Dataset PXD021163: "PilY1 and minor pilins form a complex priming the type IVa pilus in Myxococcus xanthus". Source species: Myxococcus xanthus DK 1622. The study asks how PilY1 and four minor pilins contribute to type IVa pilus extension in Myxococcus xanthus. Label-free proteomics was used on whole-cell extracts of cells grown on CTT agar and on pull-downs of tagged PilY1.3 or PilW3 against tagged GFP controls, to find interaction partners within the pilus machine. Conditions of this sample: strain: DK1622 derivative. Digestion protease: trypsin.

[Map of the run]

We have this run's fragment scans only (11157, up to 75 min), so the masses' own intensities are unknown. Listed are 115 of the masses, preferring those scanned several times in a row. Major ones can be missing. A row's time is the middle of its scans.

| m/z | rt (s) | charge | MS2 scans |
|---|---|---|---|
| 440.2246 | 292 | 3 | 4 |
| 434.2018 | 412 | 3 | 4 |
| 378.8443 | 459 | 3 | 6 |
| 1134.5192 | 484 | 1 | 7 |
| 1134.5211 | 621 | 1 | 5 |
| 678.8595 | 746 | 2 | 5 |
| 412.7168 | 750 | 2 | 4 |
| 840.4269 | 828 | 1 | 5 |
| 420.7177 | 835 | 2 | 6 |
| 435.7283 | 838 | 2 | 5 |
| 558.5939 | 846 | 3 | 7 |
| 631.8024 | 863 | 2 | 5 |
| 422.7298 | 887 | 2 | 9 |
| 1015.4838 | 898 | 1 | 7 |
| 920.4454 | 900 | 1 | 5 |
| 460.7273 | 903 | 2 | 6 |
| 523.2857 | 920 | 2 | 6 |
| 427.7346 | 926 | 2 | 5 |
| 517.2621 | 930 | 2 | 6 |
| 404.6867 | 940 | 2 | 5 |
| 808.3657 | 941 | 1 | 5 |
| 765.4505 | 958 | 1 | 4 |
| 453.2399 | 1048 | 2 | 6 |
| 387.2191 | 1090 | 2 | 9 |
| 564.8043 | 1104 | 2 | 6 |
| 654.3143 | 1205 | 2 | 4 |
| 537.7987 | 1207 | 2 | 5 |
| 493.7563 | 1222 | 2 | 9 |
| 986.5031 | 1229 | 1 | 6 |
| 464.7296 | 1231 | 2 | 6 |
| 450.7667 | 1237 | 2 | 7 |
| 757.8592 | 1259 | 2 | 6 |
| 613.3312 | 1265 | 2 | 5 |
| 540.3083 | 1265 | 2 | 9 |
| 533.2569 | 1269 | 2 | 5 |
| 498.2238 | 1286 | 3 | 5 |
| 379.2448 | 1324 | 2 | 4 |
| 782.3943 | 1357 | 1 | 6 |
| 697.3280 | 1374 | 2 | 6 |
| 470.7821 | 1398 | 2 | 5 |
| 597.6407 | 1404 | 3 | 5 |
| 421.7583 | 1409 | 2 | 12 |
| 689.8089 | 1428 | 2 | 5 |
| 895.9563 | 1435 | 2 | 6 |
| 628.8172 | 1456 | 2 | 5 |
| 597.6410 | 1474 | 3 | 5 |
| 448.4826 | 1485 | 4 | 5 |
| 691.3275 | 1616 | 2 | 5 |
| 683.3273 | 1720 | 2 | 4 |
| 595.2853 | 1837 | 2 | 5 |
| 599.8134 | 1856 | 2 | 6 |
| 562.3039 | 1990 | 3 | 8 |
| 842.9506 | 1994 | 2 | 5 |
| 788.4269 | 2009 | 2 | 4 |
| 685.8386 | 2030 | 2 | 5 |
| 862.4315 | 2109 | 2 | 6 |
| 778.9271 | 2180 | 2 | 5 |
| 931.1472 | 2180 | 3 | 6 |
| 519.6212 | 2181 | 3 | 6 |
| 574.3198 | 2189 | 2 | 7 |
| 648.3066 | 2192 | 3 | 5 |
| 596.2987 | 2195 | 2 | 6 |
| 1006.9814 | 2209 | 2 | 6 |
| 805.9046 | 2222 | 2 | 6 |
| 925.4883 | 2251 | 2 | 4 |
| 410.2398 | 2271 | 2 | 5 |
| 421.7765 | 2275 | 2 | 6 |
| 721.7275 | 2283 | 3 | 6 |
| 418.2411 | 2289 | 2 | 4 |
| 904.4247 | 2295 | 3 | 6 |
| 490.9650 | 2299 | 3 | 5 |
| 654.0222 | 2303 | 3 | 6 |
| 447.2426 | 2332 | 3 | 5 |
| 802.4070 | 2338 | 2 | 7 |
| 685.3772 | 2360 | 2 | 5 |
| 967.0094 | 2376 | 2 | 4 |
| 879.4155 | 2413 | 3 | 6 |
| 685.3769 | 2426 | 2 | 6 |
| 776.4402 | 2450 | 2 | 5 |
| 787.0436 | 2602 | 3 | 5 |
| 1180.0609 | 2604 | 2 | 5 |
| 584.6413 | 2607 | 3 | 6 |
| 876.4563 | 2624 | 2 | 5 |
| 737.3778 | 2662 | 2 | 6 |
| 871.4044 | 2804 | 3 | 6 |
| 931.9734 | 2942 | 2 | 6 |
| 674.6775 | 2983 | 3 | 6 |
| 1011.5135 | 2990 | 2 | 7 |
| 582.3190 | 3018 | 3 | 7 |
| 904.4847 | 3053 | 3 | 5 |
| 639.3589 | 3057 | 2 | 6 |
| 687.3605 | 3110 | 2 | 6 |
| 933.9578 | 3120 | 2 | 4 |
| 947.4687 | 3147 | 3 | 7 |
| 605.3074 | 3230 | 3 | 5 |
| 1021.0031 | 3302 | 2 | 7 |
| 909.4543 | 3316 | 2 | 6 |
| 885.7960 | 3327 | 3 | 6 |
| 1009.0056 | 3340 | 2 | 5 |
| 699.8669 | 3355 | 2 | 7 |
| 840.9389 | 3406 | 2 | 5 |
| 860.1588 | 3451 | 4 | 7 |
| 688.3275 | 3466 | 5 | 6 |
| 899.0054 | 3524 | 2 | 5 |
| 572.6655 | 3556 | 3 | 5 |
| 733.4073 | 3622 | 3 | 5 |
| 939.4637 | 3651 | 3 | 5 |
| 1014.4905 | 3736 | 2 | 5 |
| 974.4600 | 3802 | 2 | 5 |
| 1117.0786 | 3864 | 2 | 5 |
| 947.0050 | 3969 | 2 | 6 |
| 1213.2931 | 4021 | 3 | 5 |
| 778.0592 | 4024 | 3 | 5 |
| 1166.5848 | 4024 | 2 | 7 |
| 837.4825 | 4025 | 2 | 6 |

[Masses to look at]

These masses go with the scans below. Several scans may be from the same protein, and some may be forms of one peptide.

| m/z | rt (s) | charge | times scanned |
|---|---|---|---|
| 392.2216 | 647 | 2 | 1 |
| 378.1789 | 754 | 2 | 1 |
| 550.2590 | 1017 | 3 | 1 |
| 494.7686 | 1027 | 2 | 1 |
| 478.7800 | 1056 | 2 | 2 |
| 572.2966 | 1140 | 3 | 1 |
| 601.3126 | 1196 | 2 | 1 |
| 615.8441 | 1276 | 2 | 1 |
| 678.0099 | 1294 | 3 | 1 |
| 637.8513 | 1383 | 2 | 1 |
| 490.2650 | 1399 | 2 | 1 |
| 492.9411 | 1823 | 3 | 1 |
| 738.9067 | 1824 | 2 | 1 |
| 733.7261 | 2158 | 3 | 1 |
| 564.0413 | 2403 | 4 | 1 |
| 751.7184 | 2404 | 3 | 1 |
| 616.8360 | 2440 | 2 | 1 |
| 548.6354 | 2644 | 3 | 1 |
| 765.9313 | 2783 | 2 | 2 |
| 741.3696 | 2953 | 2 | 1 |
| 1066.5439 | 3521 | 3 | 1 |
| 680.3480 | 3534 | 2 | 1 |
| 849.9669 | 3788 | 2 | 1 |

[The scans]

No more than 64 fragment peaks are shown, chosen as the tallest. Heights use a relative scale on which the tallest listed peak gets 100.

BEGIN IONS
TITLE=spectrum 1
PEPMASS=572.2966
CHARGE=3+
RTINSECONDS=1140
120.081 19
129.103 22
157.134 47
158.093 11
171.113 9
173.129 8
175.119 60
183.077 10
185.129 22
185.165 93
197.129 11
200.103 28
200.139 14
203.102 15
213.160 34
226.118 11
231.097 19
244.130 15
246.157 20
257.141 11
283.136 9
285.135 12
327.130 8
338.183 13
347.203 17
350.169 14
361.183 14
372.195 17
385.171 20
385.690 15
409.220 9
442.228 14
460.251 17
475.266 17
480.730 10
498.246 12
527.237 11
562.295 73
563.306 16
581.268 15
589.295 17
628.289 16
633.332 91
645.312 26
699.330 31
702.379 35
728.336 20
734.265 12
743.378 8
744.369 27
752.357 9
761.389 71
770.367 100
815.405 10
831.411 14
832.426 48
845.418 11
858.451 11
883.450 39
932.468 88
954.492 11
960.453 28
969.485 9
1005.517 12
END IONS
Annotation: 175.119 = y1; 246.157 = y2; 347.203 = y3; 475.266 = y4; 562.295 = y5; 633.332 = y6; 761.389 = y7; 832.426 = y8; 244.130 = b2; 442.228 = b4; 257.141 = b5^2; 628.289 = b6; 699.330 = b7; 350.169 = b7^2; 770.367 = b8; 385.690 = b8^2; 883.450 = b9; 954.492 = b10; 158.093 = y1-NH3; 743.378 = y7-H2O; 744.369 = y7-NH3; 372.195 = y7-H2O^2; 815.405 = y8-NH3; 226.118 = b2-H2O; 752.357 = b8-H2O; 157.134 = int(AL-CO); 185.129 = int(AL); 200.103 = int(AQ); 385.171 = int(DPTA)
Potential peptides:
- KDPTADAALAQASQTAR [99%]

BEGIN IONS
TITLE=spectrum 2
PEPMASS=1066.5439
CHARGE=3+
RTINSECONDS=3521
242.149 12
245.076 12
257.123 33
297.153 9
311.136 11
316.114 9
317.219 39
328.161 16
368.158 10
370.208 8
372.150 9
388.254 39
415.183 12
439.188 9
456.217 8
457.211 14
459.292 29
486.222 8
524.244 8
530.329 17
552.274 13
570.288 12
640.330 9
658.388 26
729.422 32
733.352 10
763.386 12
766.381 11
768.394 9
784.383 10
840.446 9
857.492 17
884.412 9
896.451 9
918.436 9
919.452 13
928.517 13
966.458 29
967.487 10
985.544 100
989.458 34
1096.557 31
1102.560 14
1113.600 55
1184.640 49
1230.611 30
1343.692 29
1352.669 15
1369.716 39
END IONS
Annotation: 317.219 = y3; 388.254 = y4; 459.292 = y5; 530.329 = y6; 658.388 = y7; 729.422 = y8; 857.492 = y9; 928.517 = y10; 985.544 = y11; 1113.600 = y12; 1184.640 = y13; 1369.716 = y15; 570.288 = b7; 733.352 = b8; 918.436 = b10; 989.458 = b11; 1102.560 = b12; 1230.611 = b13; 1343.692 = b14; 919.452 = y20-NH3^2; 311.136 = b4-H2O; 439.188 = b6-H2O; 552.274 = b7-H2O; 242.149 = int(LQ); 245.076 = int(DE); 257.123 = int(GQA); 316.114 = int(DEA); 328.161 = int(QAQ); 370.208 = int(GQAL); 415.183 = int(AVDE)
Potential peptides:
- AAEGAGLYGQALQIAVDEAGQAQGAQAQAAAVAK [99%]

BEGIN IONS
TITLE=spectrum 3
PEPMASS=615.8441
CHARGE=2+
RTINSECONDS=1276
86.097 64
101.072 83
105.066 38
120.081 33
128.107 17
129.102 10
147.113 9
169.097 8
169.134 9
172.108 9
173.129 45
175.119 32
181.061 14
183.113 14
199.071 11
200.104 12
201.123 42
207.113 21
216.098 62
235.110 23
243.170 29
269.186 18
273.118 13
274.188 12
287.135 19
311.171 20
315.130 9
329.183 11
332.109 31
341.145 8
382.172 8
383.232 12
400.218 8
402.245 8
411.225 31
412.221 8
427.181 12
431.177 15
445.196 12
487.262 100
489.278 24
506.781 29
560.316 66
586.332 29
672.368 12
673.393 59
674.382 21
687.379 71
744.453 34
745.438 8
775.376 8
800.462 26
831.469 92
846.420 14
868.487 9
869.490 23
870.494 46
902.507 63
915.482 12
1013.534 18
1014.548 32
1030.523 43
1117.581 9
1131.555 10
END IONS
Annotation: 175.119 = y1; 274.188 = y2; 402.245 = y3; 489.278 = y4; 560.316 = y5; 673.393 = y6; 831.469 = y8; 902.507 = y9; 201.123 = b2; 329.183 = b3; 400.218 = b4; 1013.534 = y10-NH3; 506.781 = y10-H2O^2; 183.113 = b2-H2O; 311.171 = b3-H2O; 173.129 = a2; 287.135 = int(SQA); 86.097 = Imm-L/I; 101.072 = Imm-Q
Potential peptides:
- LSQASAIASQVR [99%]
Apparently also in the isolation window: VTDDLTVPAGSR, 2+, precursor 615.82. Ions: 431.177 = b4; 487.262 = y5; 586.332 = y6; 687.379 = y7; 800.462 = y8; 1030.523 = y10

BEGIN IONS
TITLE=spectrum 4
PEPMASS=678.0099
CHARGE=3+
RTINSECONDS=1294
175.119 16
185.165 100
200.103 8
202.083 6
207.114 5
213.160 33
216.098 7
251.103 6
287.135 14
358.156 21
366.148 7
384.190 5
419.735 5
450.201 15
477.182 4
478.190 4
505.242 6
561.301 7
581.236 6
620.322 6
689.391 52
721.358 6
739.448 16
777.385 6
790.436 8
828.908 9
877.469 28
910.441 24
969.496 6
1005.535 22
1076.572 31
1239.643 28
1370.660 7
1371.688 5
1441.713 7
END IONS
Annotation: 689.391 = y6; 790.436 = y7; 877.469 = y8; 1005.535 = y9; 1076.572 = y10; 1239.643 = y11; 620.322 = y11^2; 1370.660 = y12; 1441.713 = y13; 721.358 = y13^2; 828.908 = y15^2; 910.441 = y16^2; 213.160 = b2; 185.165 = a2; 200.103 = int(QA); 216.098 = int(SQ); 251.103 = int(YS); 287.135 = int(SQA); 366.148 = int(AMY); 450.201 = int(YSQA)
Potential peptides:
- VIYSQAMYAQSTPSTTRK [99%]

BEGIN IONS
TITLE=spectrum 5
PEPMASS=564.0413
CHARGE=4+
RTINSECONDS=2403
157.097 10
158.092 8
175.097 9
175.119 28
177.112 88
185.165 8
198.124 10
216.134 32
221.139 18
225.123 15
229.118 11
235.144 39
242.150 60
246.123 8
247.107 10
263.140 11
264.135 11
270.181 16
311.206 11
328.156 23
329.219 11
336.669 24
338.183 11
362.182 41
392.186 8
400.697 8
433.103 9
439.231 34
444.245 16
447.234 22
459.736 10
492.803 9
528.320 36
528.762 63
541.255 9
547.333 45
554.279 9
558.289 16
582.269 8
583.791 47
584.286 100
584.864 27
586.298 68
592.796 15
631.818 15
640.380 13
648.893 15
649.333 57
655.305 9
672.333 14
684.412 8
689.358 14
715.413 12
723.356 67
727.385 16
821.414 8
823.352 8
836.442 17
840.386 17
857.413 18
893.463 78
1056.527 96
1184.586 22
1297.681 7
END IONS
Annotation: 175.119 = y1; 338.183 = y2; 439.231 = y3; 586.298 = y4; 723.356 = y5; 362.182 = y5^2; 836.442 = y6; 893.463 = y7; 447.234 = y7^2; 1056.527 = y8; 528.762 = y8^2; 1184.586 = y9; 592.796 = y9^2; 1297.681 = y10; 649.333 = y10^2; 727.385 = y12^2; 216.134 = b2; 329.219 = b3; 444.245 = b4; 558.289 = b5; 672.333 = b6; 336.669 = b6^2; 400.697 = b7^2; 857.413 = b8; 158.092 = y1-NH3; 583.791 = y9-H2O^2; 584.286 = y9-NH3^2; 198.124 = b2-H2O; 311.206 = b3-H2O; 655.305 = b6-NH3; 328.156 = b6-NH3^2; 392.186 = b7-NH3^2; 840.386 = b8-NH3; 157.097 = int(GV); 229.118 = int(LD); 242.150 = int(LQ); 270.181 = int(GVL)
Potential peptides:
- SKLDNNQGVLQYGLHFTYR [99%]

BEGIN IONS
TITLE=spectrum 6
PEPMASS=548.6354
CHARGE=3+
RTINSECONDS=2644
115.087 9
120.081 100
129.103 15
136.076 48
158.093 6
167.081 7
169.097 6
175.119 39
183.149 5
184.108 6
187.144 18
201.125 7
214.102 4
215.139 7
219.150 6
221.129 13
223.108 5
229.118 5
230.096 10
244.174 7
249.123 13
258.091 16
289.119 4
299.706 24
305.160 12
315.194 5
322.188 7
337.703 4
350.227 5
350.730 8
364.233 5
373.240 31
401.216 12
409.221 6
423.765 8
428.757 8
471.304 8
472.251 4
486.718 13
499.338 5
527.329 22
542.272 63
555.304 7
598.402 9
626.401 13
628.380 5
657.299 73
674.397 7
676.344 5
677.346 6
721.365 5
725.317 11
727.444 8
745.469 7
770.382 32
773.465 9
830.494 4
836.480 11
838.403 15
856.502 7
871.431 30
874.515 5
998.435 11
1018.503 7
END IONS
Annotation: 175.119 = y1; 322.188 = y2; 542.272 = y4; 657.299 = y5; 770.382 = y6; 871.431 = y7; 1018.503 = y8; 527.329 = b4; 626.401 = b5; 773.465 = b6; 874.515 = b7; 158.093 = y1-NH3; 305.160 = y2-NH3; 856.502 = b7-H2O; 428.757 = b7-H2O^2; 499.338 = a4; 598.402 = a5; 745.469 = a6; 187.144 = int(TL-CO); 201.125 = int(EV-CO); 215.139 = int(TL); 221.129 = int(FT-CO); 229.118 = int(EV); 249.123 = int(FT); 120.081 = Imm-F; 136.076 = Imm-Y
Potential peptides:
- RKLEVFTLDGYFR [99%]

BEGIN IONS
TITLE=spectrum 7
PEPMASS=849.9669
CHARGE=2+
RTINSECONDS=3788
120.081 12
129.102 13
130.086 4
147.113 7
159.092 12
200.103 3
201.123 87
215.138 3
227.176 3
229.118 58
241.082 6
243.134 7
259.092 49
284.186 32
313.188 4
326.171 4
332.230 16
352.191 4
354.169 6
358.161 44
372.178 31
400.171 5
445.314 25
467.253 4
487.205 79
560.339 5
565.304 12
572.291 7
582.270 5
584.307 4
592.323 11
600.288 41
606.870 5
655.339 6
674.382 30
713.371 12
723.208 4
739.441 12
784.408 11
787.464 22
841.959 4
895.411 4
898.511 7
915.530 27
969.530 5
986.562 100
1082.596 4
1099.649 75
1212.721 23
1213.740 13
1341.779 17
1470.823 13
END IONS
Annotation: 147.113 = y1; 332.230 = y3; 445.314 = y4; 560.339 = y5; 674.382 = y6; 787.464 = y7; 915.530 = y8; 986.562 = y9; 1099.649 = y10; 1212.721 = y11; 606.870 = y11^2; 1341.779 = y12; 1470.823 = y13; 229.118 = b2; 358.161 = b3; 487.205 = b4; 600.288 = b5; 713.371 = b6; 784.408 = b7; 129.102 = y1-H2O; 130.086 = y1-NH3; 969.530 = y9-NH3; 201.123 = a2; 572.291 = a5; 200.103 = int(AQ); 215.138 = int(IE-CO); 227.176 = int(LL); 241.082 = int(EE-H2O); 243.134 = int(IE); 259.092 = int(EE); 313.188 = int(LAQ); 354.169 = int(IEE-H2O); 372.178 = int(IEE)
Potential peptides:
- DIEELLAQINDIGKK [99%]

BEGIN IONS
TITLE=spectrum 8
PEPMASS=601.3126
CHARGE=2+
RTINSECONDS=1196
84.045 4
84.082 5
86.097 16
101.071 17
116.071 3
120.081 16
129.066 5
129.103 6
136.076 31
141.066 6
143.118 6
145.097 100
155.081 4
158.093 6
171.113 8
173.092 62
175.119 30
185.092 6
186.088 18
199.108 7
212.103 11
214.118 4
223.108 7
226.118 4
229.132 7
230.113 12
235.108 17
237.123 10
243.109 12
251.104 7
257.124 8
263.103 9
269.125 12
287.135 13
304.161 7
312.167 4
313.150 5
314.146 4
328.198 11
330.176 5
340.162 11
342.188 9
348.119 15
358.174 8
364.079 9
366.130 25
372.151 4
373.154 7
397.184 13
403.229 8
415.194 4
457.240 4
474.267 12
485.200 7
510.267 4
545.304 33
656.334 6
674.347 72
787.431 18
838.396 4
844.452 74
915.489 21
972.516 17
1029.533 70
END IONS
Annotation: 175.119 = y1; 304.161 = y2; 403.229 = y3; 474.267 = y4; 545.304 = y5; 674.347 = y6; 787.431 = y7; 844.452 = y8; 915.489 = y9; 972.516 = y10; 1029.533 = y11; 173.092 = b2; 230.113 = b3; 287.135 = b4; 358.174 = b5; 415.194 = b6; 158.093 = y1-NH3; 457.240 = y4-NH3; 656.334 = y6-H2O; 155.081 = b2-H2O; 212.103 = b3-H2O; 269.125 = b4-H2O; 340.162 = b5-H2O; 397.184 = b6-H2O; 510.267 = b7-H2O; 145.097 = a2; 330.176 = a5; 101.071 = int(AG-CO); 129.066 = int(AG); 143.118 = int(GI-CO); 171.113 = int(GI); 186.088 = int(AGG); 243.109 = int(GGAG); 257.124 = int(AGGA); 84.045 = Imm-E-H2O; 86.097 = Imm-L/I
Potential peptides:
- TAGGAGIEAAVER [99%]

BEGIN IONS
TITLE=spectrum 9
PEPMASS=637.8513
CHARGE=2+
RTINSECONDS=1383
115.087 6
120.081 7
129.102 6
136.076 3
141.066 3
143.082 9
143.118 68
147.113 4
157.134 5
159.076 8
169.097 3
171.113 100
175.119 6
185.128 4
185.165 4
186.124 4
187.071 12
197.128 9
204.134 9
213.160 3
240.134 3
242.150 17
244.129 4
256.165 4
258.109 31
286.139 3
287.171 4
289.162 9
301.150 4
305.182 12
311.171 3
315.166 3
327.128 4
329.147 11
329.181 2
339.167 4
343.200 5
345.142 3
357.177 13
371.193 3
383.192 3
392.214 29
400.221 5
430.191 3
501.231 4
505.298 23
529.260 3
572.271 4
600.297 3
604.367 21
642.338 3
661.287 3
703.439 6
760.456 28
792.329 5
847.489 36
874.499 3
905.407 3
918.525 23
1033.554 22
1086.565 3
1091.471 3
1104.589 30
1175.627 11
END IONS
Annotation: 147.113 = y1; 204.134 = y2; 305.182 = y3; 392.214 = y4; 505.298 = y5; 604.367 = y6; 703.439 = y7; 760.456 = y8; 847.489 = y9; 918.525 = y10; 1033.554 = y11; 1104.589 = y12; 1175.627 = y13; 171.113 = b2; 242.150 = b3; 357.177 = b4; 572.271 = b7; 129.102 = y1-H2O; 186.124 = y2-H2O; 287.171 = y3-H2O; 339.167 = b4-H2O; 143.118 = a2; 329.181 = a4; 115.087 = int(AA-CO); 141.066 = int(AS-H2O); 143.082 = int(AA); 159.076 = int(AS); 185.165 = int(VL-CO); 187.071 = int(AD); 213.160 = int(VL); 244.129 = int(SGV); 256.165 = int(GVV); 258.109 = int(AAD); 315.166 = int(ASGV); 329.147 = int(AADA); 343.200 = int(SGVV); 345.142 = int(ADAS)
Potential peptides:
- VAADASGVVLSTGK [99%]

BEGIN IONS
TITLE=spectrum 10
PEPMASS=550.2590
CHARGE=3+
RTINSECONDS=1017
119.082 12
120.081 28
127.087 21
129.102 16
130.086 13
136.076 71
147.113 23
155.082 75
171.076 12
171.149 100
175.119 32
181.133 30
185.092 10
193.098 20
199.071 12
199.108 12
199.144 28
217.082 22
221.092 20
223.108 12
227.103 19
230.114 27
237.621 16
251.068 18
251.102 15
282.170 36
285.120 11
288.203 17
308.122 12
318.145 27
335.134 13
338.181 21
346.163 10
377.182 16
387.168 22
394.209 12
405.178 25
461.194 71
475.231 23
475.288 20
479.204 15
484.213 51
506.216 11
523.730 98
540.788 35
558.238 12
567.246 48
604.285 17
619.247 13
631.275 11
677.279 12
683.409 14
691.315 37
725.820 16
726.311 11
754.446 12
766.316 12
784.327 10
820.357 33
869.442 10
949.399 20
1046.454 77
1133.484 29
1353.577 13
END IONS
Annotation: 175.119 = y1; 338.181 = y2; 604.285 = y4; 691.315 = y5; 346.163 = y5^2; 820.357 = y6; 949.399 = y7; 1046.454 = y8; 523.730 = y8^2; 1133.484 = y9; 567.246 = y9^2; 1353.577 = y11; 725.820 = y12^2; 484.213 = y12^3; 199.144 = b2; 558.238 = y9-H2O^2; 181.133 = b2-H2O; 171.149 = a2; 127.087 = int(PG-CO); 155.082 = int(PG); 185.092 = int(SP); 193.098 = int(GY-CO); 199.071 = int(ES-H2O); 199.108 = int(PE-CO); 217.082 = int(ES); 221.092 = int(GY); 223.108 = int(YS-CO); 227.103 = int(PE); 251.102 = int(YS); 308.122 = int(GYS); 318.145 = int(PGY); 405.178 = int(PGYS); 631.275 = int(PGYSPE); 136.076 = Imm-Y
Potential peptides:
- VVPGYSPEESEHYR [99%]

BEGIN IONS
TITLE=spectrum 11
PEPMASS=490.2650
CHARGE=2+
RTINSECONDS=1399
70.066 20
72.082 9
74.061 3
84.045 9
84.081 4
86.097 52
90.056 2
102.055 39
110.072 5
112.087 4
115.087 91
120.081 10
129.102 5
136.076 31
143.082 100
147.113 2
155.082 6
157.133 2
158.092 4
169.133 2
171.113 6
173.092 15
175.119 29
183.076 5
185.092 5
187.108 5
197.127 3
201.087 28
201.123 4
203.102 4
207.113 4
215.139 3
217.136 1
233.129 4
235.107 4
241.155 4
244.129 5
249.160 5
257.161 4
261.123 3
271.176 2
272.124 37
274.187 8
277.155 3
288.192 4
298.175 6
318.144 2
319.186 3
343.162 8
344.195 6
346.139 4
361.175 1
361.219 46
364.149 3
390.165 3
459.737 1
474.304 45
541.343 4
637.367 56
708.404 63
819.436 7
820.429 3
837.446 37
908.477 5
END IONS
Annotation: 175.119 = y1; 274.187 = y2; 361.219 = y3; 474.304 = y4; 637.367 = y5; 319.186 = y5^2; 708.404 = y6; 837.446 = y7; 908.477 = y8; 143.082 = b2; 272.124 = b3; 343.162 = b4; 158.092 = y1-NH3; 257.161 = y2-NH3; 344.195 = y3-NH3; 819.436 = y7-H2O; 115.087 = a2; 244.129 = a3; 173.092 = int(AE-CO); 183.076 = int(AE-H2O); 187.108 = int(SV); 201.087 = int(AE); 201.123 = int(LS); 207.113 = int(AY-CO); 235.107 = int(AY); 249.160 = int(YL-CO); 277.155 = int(YL); 346.139 = int(EAY-H2O); 364.149 = int(EAY); 72.082 = Imm-V; 84.045 = Imm-E-H2O; 86.097 = Imm-L/I; 102.055 = Imm-E; 112.087 = Imm-R-NH3; 136.076 = Imm-Y
Potential peptides:
- AAEAYLSVR [99%]

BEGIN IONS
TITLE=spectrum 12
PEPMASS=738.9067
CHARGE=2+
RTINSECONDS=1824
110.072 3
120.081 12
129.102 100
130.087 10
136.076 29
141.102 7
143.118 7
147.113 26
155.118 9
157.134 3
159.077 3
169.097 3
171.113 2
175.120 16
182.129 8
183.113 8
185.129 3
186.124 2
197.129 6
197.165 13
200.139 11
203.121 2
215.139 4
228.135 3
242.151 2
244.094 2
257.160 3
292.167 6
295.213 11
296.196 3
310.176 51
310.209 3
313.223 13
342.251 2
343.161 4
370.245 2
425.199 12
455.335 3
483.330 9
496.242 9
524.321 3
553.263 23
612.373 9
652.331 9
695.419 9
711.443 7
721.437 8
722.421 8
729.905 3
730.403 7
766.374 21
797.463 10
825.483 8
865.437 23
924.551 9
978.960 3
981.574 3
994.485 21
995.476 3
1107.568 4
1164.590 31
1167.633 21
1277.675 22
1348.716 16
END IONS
Annotation: 147.113 = y1; 310.176 = y2; 425.199 = y3; 496.242 = y4; 553.263 = y5; 652.331 = y6; 766.374 = y7; 865.437 = y8; 994.485 = y9; 1107.568 = y10; 1164.590 = y11; 1277.675 = y12; 1348.716 = y13; 200.139 = b2; 313.223 = b3; 370.245 = b4; 483.330 = b5; 612.373 = b6; 711.443 = b7; 825.483 = b8; 924.551 = b9; 981.574 = b10; 1167.633 = b12; 129.102 = y1-H2O; 130.087 = y1-NH3; 292.167 = y2-H2O; 182.129 = b2-H2O; 183.113 = b2-NH3; 295.213 = b3-H2O; 296.196 = b3-NH3; 342.251 = a4; 455.335 = a5; 729.905 = precursor-H2O^2; 143.118 = int(LG-CO); 157.134 = int(AL-CO); 171.113 = int(LG); 185.129 = int(AL); 228.135 = int(VGA); 242.151 = int(ALG); 244.094 = int(GAD); 343.161 = int(EVN); 136.076 = Imm-Y
Potential peptides:
- KALGLEVNVGADYK [99%]

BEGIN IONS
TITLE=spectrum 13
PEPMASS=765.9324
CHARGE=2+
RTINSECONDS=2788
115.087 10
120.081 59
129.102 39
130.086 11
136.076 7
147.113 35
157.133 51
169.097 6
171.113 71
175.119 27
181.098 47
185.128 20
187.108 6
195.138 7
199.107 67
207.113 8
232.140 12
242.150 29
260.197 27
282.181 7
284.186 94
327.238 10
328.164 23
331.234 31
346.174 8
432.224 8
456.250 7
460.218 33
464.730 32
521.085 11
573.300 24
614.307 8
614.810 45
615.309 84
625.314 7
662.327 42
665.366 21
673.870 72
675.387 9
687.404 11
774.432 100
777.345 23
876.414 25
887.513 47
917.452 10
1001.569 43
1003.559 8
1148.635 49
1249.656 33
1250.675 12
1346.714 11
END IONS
Annotation: 147.113 = y1; 260.197 = y2; 331.234 = y3; 687.404 = y6; 774.432 = y7; 887.513 = y8; 1001.569 = y9; 1148.635 = y10; 673.870 = y12^2; 185.128 = b2; 282.181 = b3; 129.102 = y1-H2O; 130.086 = y1-NH3; 157.133 = a2; 169.097 = int(AP); 171.113 = int(VA); 181.098 = int(PT-H2O); 199.107 = int(PT); 328.164 = int(PTF-H2O); 346.174 = int(PTF); 460.218 = int(PTFN); 573.300 = int(PTFNI); 120.081 = Imm-F
Potential peptides:
- LAPTFNISEQVALK [99%]

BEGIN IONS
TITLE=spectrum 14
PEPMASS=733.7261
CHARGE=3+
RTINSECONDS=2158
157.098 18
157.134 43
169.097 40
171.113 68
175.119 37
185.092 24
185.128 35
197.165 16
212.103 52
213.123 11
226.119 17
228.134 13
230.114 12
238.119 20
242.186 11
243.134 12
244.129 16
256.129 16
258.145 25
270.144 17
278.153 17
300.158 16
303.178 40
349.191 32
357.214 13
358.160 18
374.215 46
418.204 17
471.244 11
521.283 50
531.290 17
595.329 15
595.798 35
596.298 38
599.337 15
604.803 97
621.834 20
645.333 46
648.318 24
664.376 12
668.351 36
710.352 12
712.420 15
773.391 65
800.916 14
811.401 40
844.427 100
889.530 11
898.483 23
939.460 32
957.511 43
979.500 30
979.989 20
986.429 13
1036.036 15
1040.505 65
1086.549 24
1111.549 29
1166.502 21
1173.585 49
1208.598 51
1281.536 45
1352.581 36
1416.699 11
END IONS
Annotation: 175.119 = y1; 418.204 = y3; 531.290 = y4; 645.333 = y5; 773.391 = y6; 844.427 = y7; 957.511 = y8; 1086.549 = y9; 1173.585 = y10; 1416.699 = y12; 800.916 = y14^2; 979.500 = y17^2; 1036.036 = y18^2; 242.186 = b2; 357.214 = b3; 599.337 = b5; 712.420 = b6; 898.483 = b8; 621.834 = b11^2; 300.158 = int(LAD); 358.160 = int(DLE); 471.244 = int(LDLE)
Potential peptides:
- KLDLELADKSEIAQNLNER [99%]
Apparently also in the isolation window: GLSPATQTDFVAMK, 2+, precursor 733.37. Ions: 171.113 = b2; 258.145 = b3; 278.153 = y2; 349.191 = y3; 595.329 = y5; 710.352 = y6; 811.401 = y7; 939.460 = y8; 1040.505 = y9; 1111.549 = y10; 1208.598 = y11

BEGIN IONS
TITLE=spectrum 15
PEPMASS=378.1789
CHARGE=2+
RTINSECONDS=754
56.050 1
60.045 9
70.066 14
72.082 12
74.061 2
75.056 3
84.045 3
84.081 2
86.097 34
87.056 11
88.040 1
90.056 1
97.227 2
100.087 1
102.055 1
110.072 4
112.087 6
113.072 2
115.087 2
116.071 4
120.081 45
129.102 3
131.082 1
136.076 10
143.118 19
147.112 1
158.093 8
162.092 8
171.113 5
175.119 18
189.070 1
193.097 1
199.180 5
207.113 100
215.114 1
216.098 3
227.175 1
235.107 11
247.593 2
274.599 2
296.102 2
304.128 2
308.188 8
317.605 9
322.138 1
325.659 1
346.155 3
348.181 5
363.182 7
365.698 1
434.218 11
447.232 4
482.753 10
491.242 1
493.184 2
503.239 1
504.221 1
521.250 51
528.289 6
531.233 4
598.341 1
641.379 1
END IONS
Annotation: 175.119 = y1; 363.182 = y3; 434.218 = y4; 521.250 = y5; 235.107 = b2; 322.138 = b3; 158.093 = y1-NH3; 346.155 = y3-NH3; 503.239 = y5-H2O; 504.221 = y5-NH3; 325.659 = y6-H2O^2; 304.128 = b3-H2O; 60.045 = a1; 207.113 = a2; 189.070 = int(GM); 216.098 = int(SAG); 112.087 = Imm-R-NH3; 120.081 = Imm-F
Potential peptides:
- SFSAGMR [98%]

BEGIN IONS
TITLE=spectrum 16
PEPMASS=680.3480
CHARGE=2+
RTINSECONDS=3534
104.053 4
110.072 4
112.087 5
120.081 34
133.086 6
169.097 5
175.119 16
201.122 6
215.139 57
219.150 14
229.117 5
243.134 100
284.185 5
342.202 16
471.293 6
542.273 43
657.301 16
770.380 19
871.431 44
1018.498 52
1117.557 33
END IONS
Against scan 6, this peptide measures about 284.20 Da lighter. Recurring here: scan 6's y1, y4, y5, y6, y7 and y8. Shifted by that mass: scan 6's b4 to 243.134 (b2 here), b5 to 342.202 (b3 here).
Annotation: 175.119 = y1; 542.273 = y4; 657.301 = y5; 770.380 = y6; 871.431 = y7; 1018.498 = y8; 1117.557 = y9; 243.134 = b2; 342.202 = b3; 215.139 = a2; 201.122 = int(EV-CO); 229.117 = int(EV); 112.087 = Imm-R-NH3; 120.081 = Imm-F
Potential peptides:
- LEVFTLDGYFR [99%]

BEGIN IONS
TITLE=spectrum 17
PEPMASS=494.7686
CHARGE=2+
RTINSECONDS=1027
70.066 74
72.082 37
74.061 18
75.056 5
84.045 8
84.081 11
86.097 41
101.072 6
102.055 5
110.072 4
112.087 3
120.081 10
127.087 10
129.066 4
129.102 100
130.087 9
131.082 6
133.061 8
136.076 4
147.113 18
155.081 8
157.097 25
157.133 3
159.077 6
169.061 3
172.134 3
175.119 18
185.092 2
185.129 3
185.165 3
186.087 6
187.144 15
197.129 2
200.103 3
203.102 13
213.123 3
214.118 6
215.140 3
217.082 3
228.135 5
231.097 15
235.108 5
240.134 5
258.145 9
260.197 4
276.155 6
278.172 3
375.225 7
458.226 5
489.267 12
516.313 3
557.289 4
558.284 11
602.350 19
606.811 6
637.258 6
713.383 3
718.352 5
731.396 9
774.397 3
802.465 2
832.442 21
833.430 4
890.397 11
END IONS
Annotation: 147.113 = y1; 276.155 = y2; 375.225 = y3; 489.267 = y4; 602.350 = y5; 731.396 = y6; 832.442 = y7; 157.097 = b2; 258.145 = b3; 713.383 = b7; 130.087 = y1-NH3; 240.134 = b3-H2O; 129.102 = a2; 203.102 = int(TE-CO); 214.118 = int(NV); 228.135 = int(IN); 231.097 = int(TE); 458.226 = int(TEIN); 72.082 = Imm-V; 74.061 = Imm-T; 84.045 = Imm-E-H2O; 84.081 = Imm-K-NH3; 86.097 = Imm-L/I; 102.055 = Imm-E
Potential peptides:
- GVTEINVEK [99%]

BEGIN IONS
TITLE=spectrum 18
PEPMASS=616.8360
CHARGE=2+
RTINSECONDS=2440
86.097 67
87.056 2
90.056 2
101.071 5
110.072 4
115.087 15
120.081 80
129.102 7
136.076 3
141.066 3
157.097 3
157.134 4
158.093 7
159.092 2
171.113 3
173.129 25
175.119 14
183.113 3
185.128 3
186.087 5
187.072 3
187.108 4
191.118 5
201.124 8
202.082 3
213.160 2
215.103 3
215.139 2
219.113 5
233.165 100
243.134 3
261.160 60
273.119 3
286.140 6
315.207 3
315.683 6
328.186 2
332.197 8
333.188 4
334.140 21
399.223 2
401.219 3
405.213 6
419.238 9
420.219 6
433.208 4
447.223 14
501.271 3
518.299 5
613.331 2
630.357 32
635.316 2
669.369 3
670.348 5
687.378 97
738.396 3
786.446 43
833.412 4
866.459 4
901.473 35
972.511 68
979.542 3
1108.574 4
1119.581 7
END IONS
Annotation: 175.119 = y1; 333.188 = y3; 420.219 = y4; 630.357 = y6; 315.683 = y6^2; 687.378 = y7; 786.446 = y8; 901.473 = y9; 972.511 = y10; 1119.581 = y11; 261.160 = b2; 332.197 = b3; 447.223 = b4; 158.093 = y1-NH3; 613.331 = y6-NH3; 669.369 = y7-H2O; 670.348 = y7-NH3; 233.165 = a2; 129.102 = int(VG-CO); 157.097 = int(VG); 173.129 = int(LS-CO); 183.113 = int(LS-H2O); 187.072 = int(AD); 187.108 = int(DV-CO); 191.118 = int(FA-CO); 201.124 = int(LS); 215.103 = int(DV); 219.113 = int(FA); 286.140 = int(ADV); 334.140 = int(FAD); 433.208 = int(FADV); 86.097 = Imm-L/I; 120.081 = Imm-F
Potential peptides:
- LFADVGPLSSAR [99%]

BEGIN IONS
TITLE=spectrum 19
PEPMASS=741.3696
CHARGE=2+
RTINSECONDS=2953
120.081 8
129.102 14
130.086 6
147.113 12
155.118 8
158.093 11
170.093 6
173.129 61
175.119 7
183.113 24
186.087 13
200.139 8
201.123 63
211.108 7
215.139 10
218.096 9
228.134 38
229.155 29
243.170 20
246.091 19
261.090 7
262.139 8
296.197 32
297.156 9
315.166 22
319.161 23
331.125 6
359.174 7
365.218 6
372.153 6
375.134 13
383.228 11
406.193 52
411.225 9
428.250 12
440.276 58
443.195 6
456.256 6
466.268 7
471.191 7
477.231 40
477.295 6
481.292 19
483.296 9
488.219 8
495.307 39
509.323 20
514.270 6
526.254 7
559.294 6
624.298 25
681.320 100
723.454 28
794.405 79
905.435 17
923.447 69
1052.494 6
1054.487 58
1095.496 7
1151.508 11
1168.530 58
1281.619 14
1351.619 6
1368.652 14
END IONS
Annotation: 147.113 = y1; 262.139 = y2; 319.161 = y3; 406.193 = y4; 477.231 = y5; 624.298 = y6; 681.320 = y7; 794.405 = y8; 923.447 = y9; 1054.487 = y10; 1168.530 = y11; 1281.619 = y12; 1368.652 = y13; 201.123 = b2; 428.250 = b4; 559.294 = b5; 129.102 = y1-H2O; 130.086 = y1-NH3; 905.435 = y9-H2O; 1151.508 = y11-NH3; 1351.619 = y13-NH3; 183.113 = b2-H2O; 296.197 = b3-H2O; 411.225 = b4-NH3; 173.129 = a2; 200.139 = int(LN-CO); 218.096 = int(NM-CO); 228.134 = int(LN); 246.091 = int(NM); 261.090 = int(ME); 297.156 = int(SLN-H2O); 315.166 = int(SLN); 331.125 = int(ASGD); 359.174 = int(LNM); 375.134 = int(NME); 488.219 = int(LNME); 120.081 = Imm-F
Potential peptides:
- LSLNMELGFASGDK [99%]

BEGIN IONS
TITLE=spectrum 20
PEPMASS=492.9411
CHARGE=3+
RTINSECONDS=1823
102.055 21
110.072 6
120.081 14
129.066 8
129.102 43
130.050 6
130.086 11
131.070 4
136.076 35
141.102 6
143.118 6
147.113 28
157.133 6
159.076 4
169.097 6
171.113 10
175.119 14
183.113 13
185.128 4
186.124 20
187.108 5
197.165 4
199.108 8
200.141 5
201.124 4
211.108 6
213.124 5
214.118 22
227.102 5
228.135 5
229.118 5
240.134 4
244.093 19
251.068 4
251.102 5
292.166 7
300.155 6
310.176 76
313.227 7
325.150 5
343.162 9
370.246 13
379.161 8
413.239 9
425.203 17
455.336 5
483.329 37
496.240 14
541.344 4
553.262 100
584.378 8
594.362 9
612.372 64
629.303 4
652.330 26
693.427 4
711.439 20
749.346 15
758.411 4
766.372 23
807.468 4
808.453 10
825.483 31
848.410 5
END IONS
Same neutral mass as scan 12, in a different charge state and at about the same time. Shared peaks include that scan's b8, y1, y2, y3, y4, y5, y6 and y7.
Annotation: 147.113 = y1; 310.176 = y2; 425.203 = y3; 496.240 = y4; 553.262 = y5; 652.330 = y6; 766.372 = y7; 200.141 = b2; 313.227 = b3; 370.246 = b4; 483.329 = b5; 612.372 = b6; 711.439 = b7; 825.483 = b8; 129.102 = y1-H2O; 130.086 = y1-NH3; 292.166 = y2-H2O; 749.346 = y7-NH3; 848.410 = y8-NH3; 183.113 = b2-NH3; 594.362 = b6-H2O; 693.427 = b7-H2O; 807.468 = b8-H2O; 808.453 = b8-NH3; 455.336 = a5; 584.378 = a6; 129.066 = int(GA); 143.118 = int(LG-CO); 157.133 = int(AL-CO); 171.113 = int(LG); 185.128 = int(AL); 186.124 = int(VN-CO); 201.124 = int(EV-CO); 211.108 = int(EV-H2O); 214.118 = int(VN); 228.135 = int(VGA); 229.118 = int(EV); 244.093 = int(GAD); 300.155 = int(GLE); 325.150 = int(EVN-H2O); 343.162 = int(EVN); 413.239 = int(LGLE); 102.055 = Imm-E; 136.076 = Imm-Y
Potential peptides:
- KALGLEVNVGADYK [99%]

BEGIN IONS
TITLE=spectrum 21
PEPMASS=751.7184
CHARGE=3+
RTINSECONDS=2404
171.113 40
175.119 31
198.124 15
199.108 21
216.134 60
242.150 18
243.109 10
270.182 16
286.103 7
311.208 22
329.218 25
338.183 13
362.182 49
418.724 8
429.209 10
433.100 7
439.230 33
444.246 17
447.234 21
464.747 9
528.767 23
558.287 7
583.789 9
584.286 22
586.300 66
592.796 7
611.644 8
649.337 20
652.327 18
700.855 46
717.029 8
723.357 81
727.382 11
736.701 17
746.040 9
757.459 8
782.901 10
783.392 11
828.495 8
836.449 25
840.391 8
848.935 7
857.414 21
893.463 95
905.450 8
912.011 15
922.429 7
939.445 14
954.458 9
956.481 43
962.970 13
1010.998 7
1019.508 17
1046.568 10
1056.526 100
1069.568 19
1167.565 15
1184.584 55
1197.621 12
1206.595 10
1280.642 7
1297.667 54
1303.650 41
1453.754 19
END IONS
The same neutral mass as scan 5, at another charge and at about the same time. The peaks in common include scan 5's y7^2, y8, y8^2, y9, y9^2, y10, y10^2 and y12^2.
Annotation: 175.119 = y1; 338.183 = y2; 439.230 = y3; 586.300 = y4; 723.357 = y5; 362.182 = y5^2; 836.449 = y6; 418.724 = y6^2; 893.463 = y7; 447.234 = y7^2; 1056.526 = y8; 528.767 = y8^2; 1184.584 = y9; 592.796 = y9^2; 1297.667 = y10; 649.337 = y10^2; 1453.754 = y12; 727.382 = y12^2; 905.450 = y15^2; 962.970 = y16^2; 1019.508 = y17^2; 216.134 = b2; 329.218 = b3; 444.246 = b4; 558.287 = b5; 857.414 = b8; 429.209 = b8^2; 956.481 = b9; 1069.568 = b10; 1197.621 = b11; 1167.565 = y9-NH3; 583.789 = y9-H2O^2; 584.286 = y9-NH3^2; 1280.642 = y10-NH3; 782.901 = y13-NH3^2; 954.458 = y16-NH3^2; 1010.998 = y17-NH3^2; 198.124 = b2-H2O; 199.108 = b2-NH3; 311.208 = b3-H2O; 840.391 = b8-NH3; 939.445 = b9-NH3; 746.040 = precursor-NH3^3; 171.113 = int(GL); 242.150 = int(LQ); 243.109 = int(NQ); 270.182 = int(GVL)
Potential peptides:
- SKLDNNQGVLQYGLHFTYR [99%]

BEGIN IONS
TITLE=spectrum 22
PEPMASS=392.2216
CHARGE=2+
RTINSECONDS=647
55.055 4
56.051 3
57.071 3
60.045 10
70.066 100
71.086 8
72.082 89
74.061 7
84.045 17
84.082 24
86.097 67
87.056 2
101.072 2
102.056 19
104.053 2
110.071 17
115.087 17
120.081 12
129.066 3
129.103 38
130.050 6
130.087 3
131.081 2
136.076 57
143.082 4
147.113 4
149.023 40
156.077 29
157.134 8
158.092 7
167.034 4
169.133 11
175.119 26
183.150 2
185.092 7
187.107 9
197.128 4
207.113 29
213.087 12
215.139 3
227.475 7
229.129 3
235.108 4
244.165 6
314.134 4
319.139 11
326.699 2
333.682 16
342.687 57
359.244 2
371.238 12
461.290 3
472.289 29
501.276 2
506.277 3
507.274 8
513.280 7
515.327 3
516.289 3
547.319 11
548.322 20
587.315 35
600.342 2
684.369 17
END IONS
Annotation: 175.119 = y1; 371.238 = y3; 472.289 = y4; 587.315 = y5; 684.369 = y6; 342.687 = y6^2; 197.128 = b2; 158.092 = y1-NH3; 333.682 = y6-H2O^2; 169.133 = a2; 185.092 = int(PD-CO); 213.087 = int(PD); 314.134 = int(PDT); 70.066 = Imm-P; 72.082 = Imm-V; 74.061 = Imm-T
Potential peptides:
- VPDTPVR [95%]

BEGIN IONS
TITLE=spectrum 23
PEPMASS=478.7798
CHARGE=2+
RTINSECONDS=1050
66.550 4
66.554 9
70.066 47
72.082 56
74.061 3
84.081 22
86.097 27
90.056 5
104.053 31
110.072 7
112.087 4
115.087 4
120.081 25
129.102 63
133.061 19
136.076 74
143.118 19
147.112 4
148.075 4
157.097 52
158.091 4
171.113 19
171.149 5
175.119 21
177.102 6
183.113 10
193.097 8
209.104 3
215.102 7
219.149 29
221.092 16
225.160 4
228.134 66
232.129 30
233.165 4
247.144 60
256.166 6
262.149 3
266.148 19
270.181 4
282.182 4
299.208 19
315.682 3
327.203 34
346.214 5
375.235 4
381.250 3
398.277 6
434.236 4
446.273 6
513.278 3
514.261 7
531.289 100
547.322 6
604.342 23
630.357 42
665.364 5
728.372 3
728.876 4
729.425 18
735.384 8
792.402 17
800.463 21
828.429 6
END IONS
Annotation: 175.119 = y1; 434.236 = y4; 531.289 = y5; 266.148 = y5^2; 630.357 = y6; 315.682 = y6^2; 729.425 = y7; 800.463 = y8; 157.097 = b2; 228.134 = b3; 327.203 = b4; 158.091 = y1-NH3; 513.278 = y5-H2O; 514.261 = y5-NH3; 129.102 = a2; 299.208 = a4; 143.118 = int(VA-CO); 171.113 = int(VA); 270.181 = int(VAV); 70.066 = Imm-P; 72.082 = Imm-V; 74.061 = Imm-T; 112.087 = Imm-R-NH3
Potential peptides:
- GVAVVPSATR [99%]

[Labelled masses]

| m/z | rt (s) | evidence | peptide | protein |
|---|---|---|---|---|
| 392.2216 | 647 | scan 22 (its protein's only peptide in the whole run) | VPDTPVR | mmrA (rests on one peptide) |
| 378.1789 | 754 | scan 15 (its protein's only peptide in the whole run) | SFSAGMR | ccmA (rests on one peptide) |
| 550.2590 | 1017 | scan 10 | VVPGYSPEESEHYR | Prepilin-type N-terminal cleavage/methylation domain protein (Q1DCJ8) |
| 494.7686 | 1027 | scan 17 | GVTEINVEK | Conserved domain protein (Q1DEA6) |
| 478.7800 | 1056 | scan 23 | GVAVVPSATR | Lipoprotein (Q1D7R8) |
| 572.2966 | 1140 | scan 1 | KDPTADAALAQASQTAR | Conserved domain protein (Q1DEA6) |
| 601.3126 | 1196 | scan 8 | TAGGAGIEAAVER | MotA/TolQ/ExbB proton channel family protein (Q1D3D8) |
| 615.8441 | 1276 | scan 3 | LSQASAIASQVR | Prepilin-type N-terminal cleavage/methylation domain protein (Q1DCJ8) |
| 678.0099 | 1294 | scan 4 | VIYSQAMYAQSTPSTTRK | TIGR04551 family protein (Q1CZV5) |
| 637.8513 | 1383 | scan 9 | VAADASGVVLSTGK | Cell division protein FtsK (Q1D1Y3) |
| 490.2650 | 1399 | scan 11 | AAEAYLSVR | Conserved domain protein (Q1DEA6) |
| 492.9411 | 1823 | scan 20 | KALGLEVNVGADYK | TIGR04551 family protein (Q1CZV5) |
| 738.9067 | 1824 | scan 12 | KALGLEVNVGADYK | TIGR04551 family protein (Q1CZV5) |
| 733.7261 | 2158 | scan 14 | KLDLELADKSEIAQNLNER | pilO |
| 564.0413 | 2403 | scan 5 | SKLDNNQGVLQYGLHFTYR | TIGR04551 family protein (Q1CZV5) |
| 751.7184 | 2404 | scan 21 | SKLDNNQGVLQYGLHFTYR | TIGR04551 family protein (Q1CZV5) |
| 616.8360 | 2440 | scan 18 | LFADVGPLSSAR | Prepilin-type N-terminal cleavage/methylation domain protein (Q1DCJ8) |
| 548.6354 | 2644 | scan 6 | RKLEVFTLDGYFR | TIGR04551 family protein (Q1CZV5) |
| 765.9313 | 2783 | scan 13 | LAPTFNISEQVALK | TIGR04551 family protein (Q1CZV5) |
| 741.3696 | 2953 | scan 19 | LSLNMELGFASGDK | TIGR04551 family protein (Q1CZV5) |
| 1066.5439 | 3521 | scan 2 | AAEGAGLYGQALQIAVDEAGQAQGAQAQAAAVAK | Conserved domain protein (Q1DEA6) |
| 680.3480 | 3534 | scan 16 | LEVFTLDGYFR | TIGR04551 family protein (Q1CZV5) |
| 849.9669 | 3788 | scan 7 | DIEELLAQINDIGKK | pilO |

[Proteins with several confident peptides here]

- Scans 1, 2, 11 and 17: 4 peptides of Conserved domain protein (MXAN_0751, Q1DEA6). These scans cover residues 59-75, 83-91, 183-216 and 704-712 of its 726 residues.
- Scans 3, 10 and 18: 3 peptides of Prepilin-type N-terminal cleavage/methylation domain protein (MXAN_1368, Q1DCJ8). These scans cover residues 52-63, 74-85 and 124-137 of its 184 residues.
- Scans 4, 5, 6, 12, 13, 16, 19, 20 and 21: 7 peptides of TIGR04551 family protein (MXAN_5931, Q1CZV5). These scans cover residues 167-179, 220-233, 386-404, 495-508 and 596-626 of its 671 residues.
- Scans 7 and 14: 2 peptides of PilO (pilO, Q306N4). These scans cover residues 52-70 and 93-107 of its 205 residues.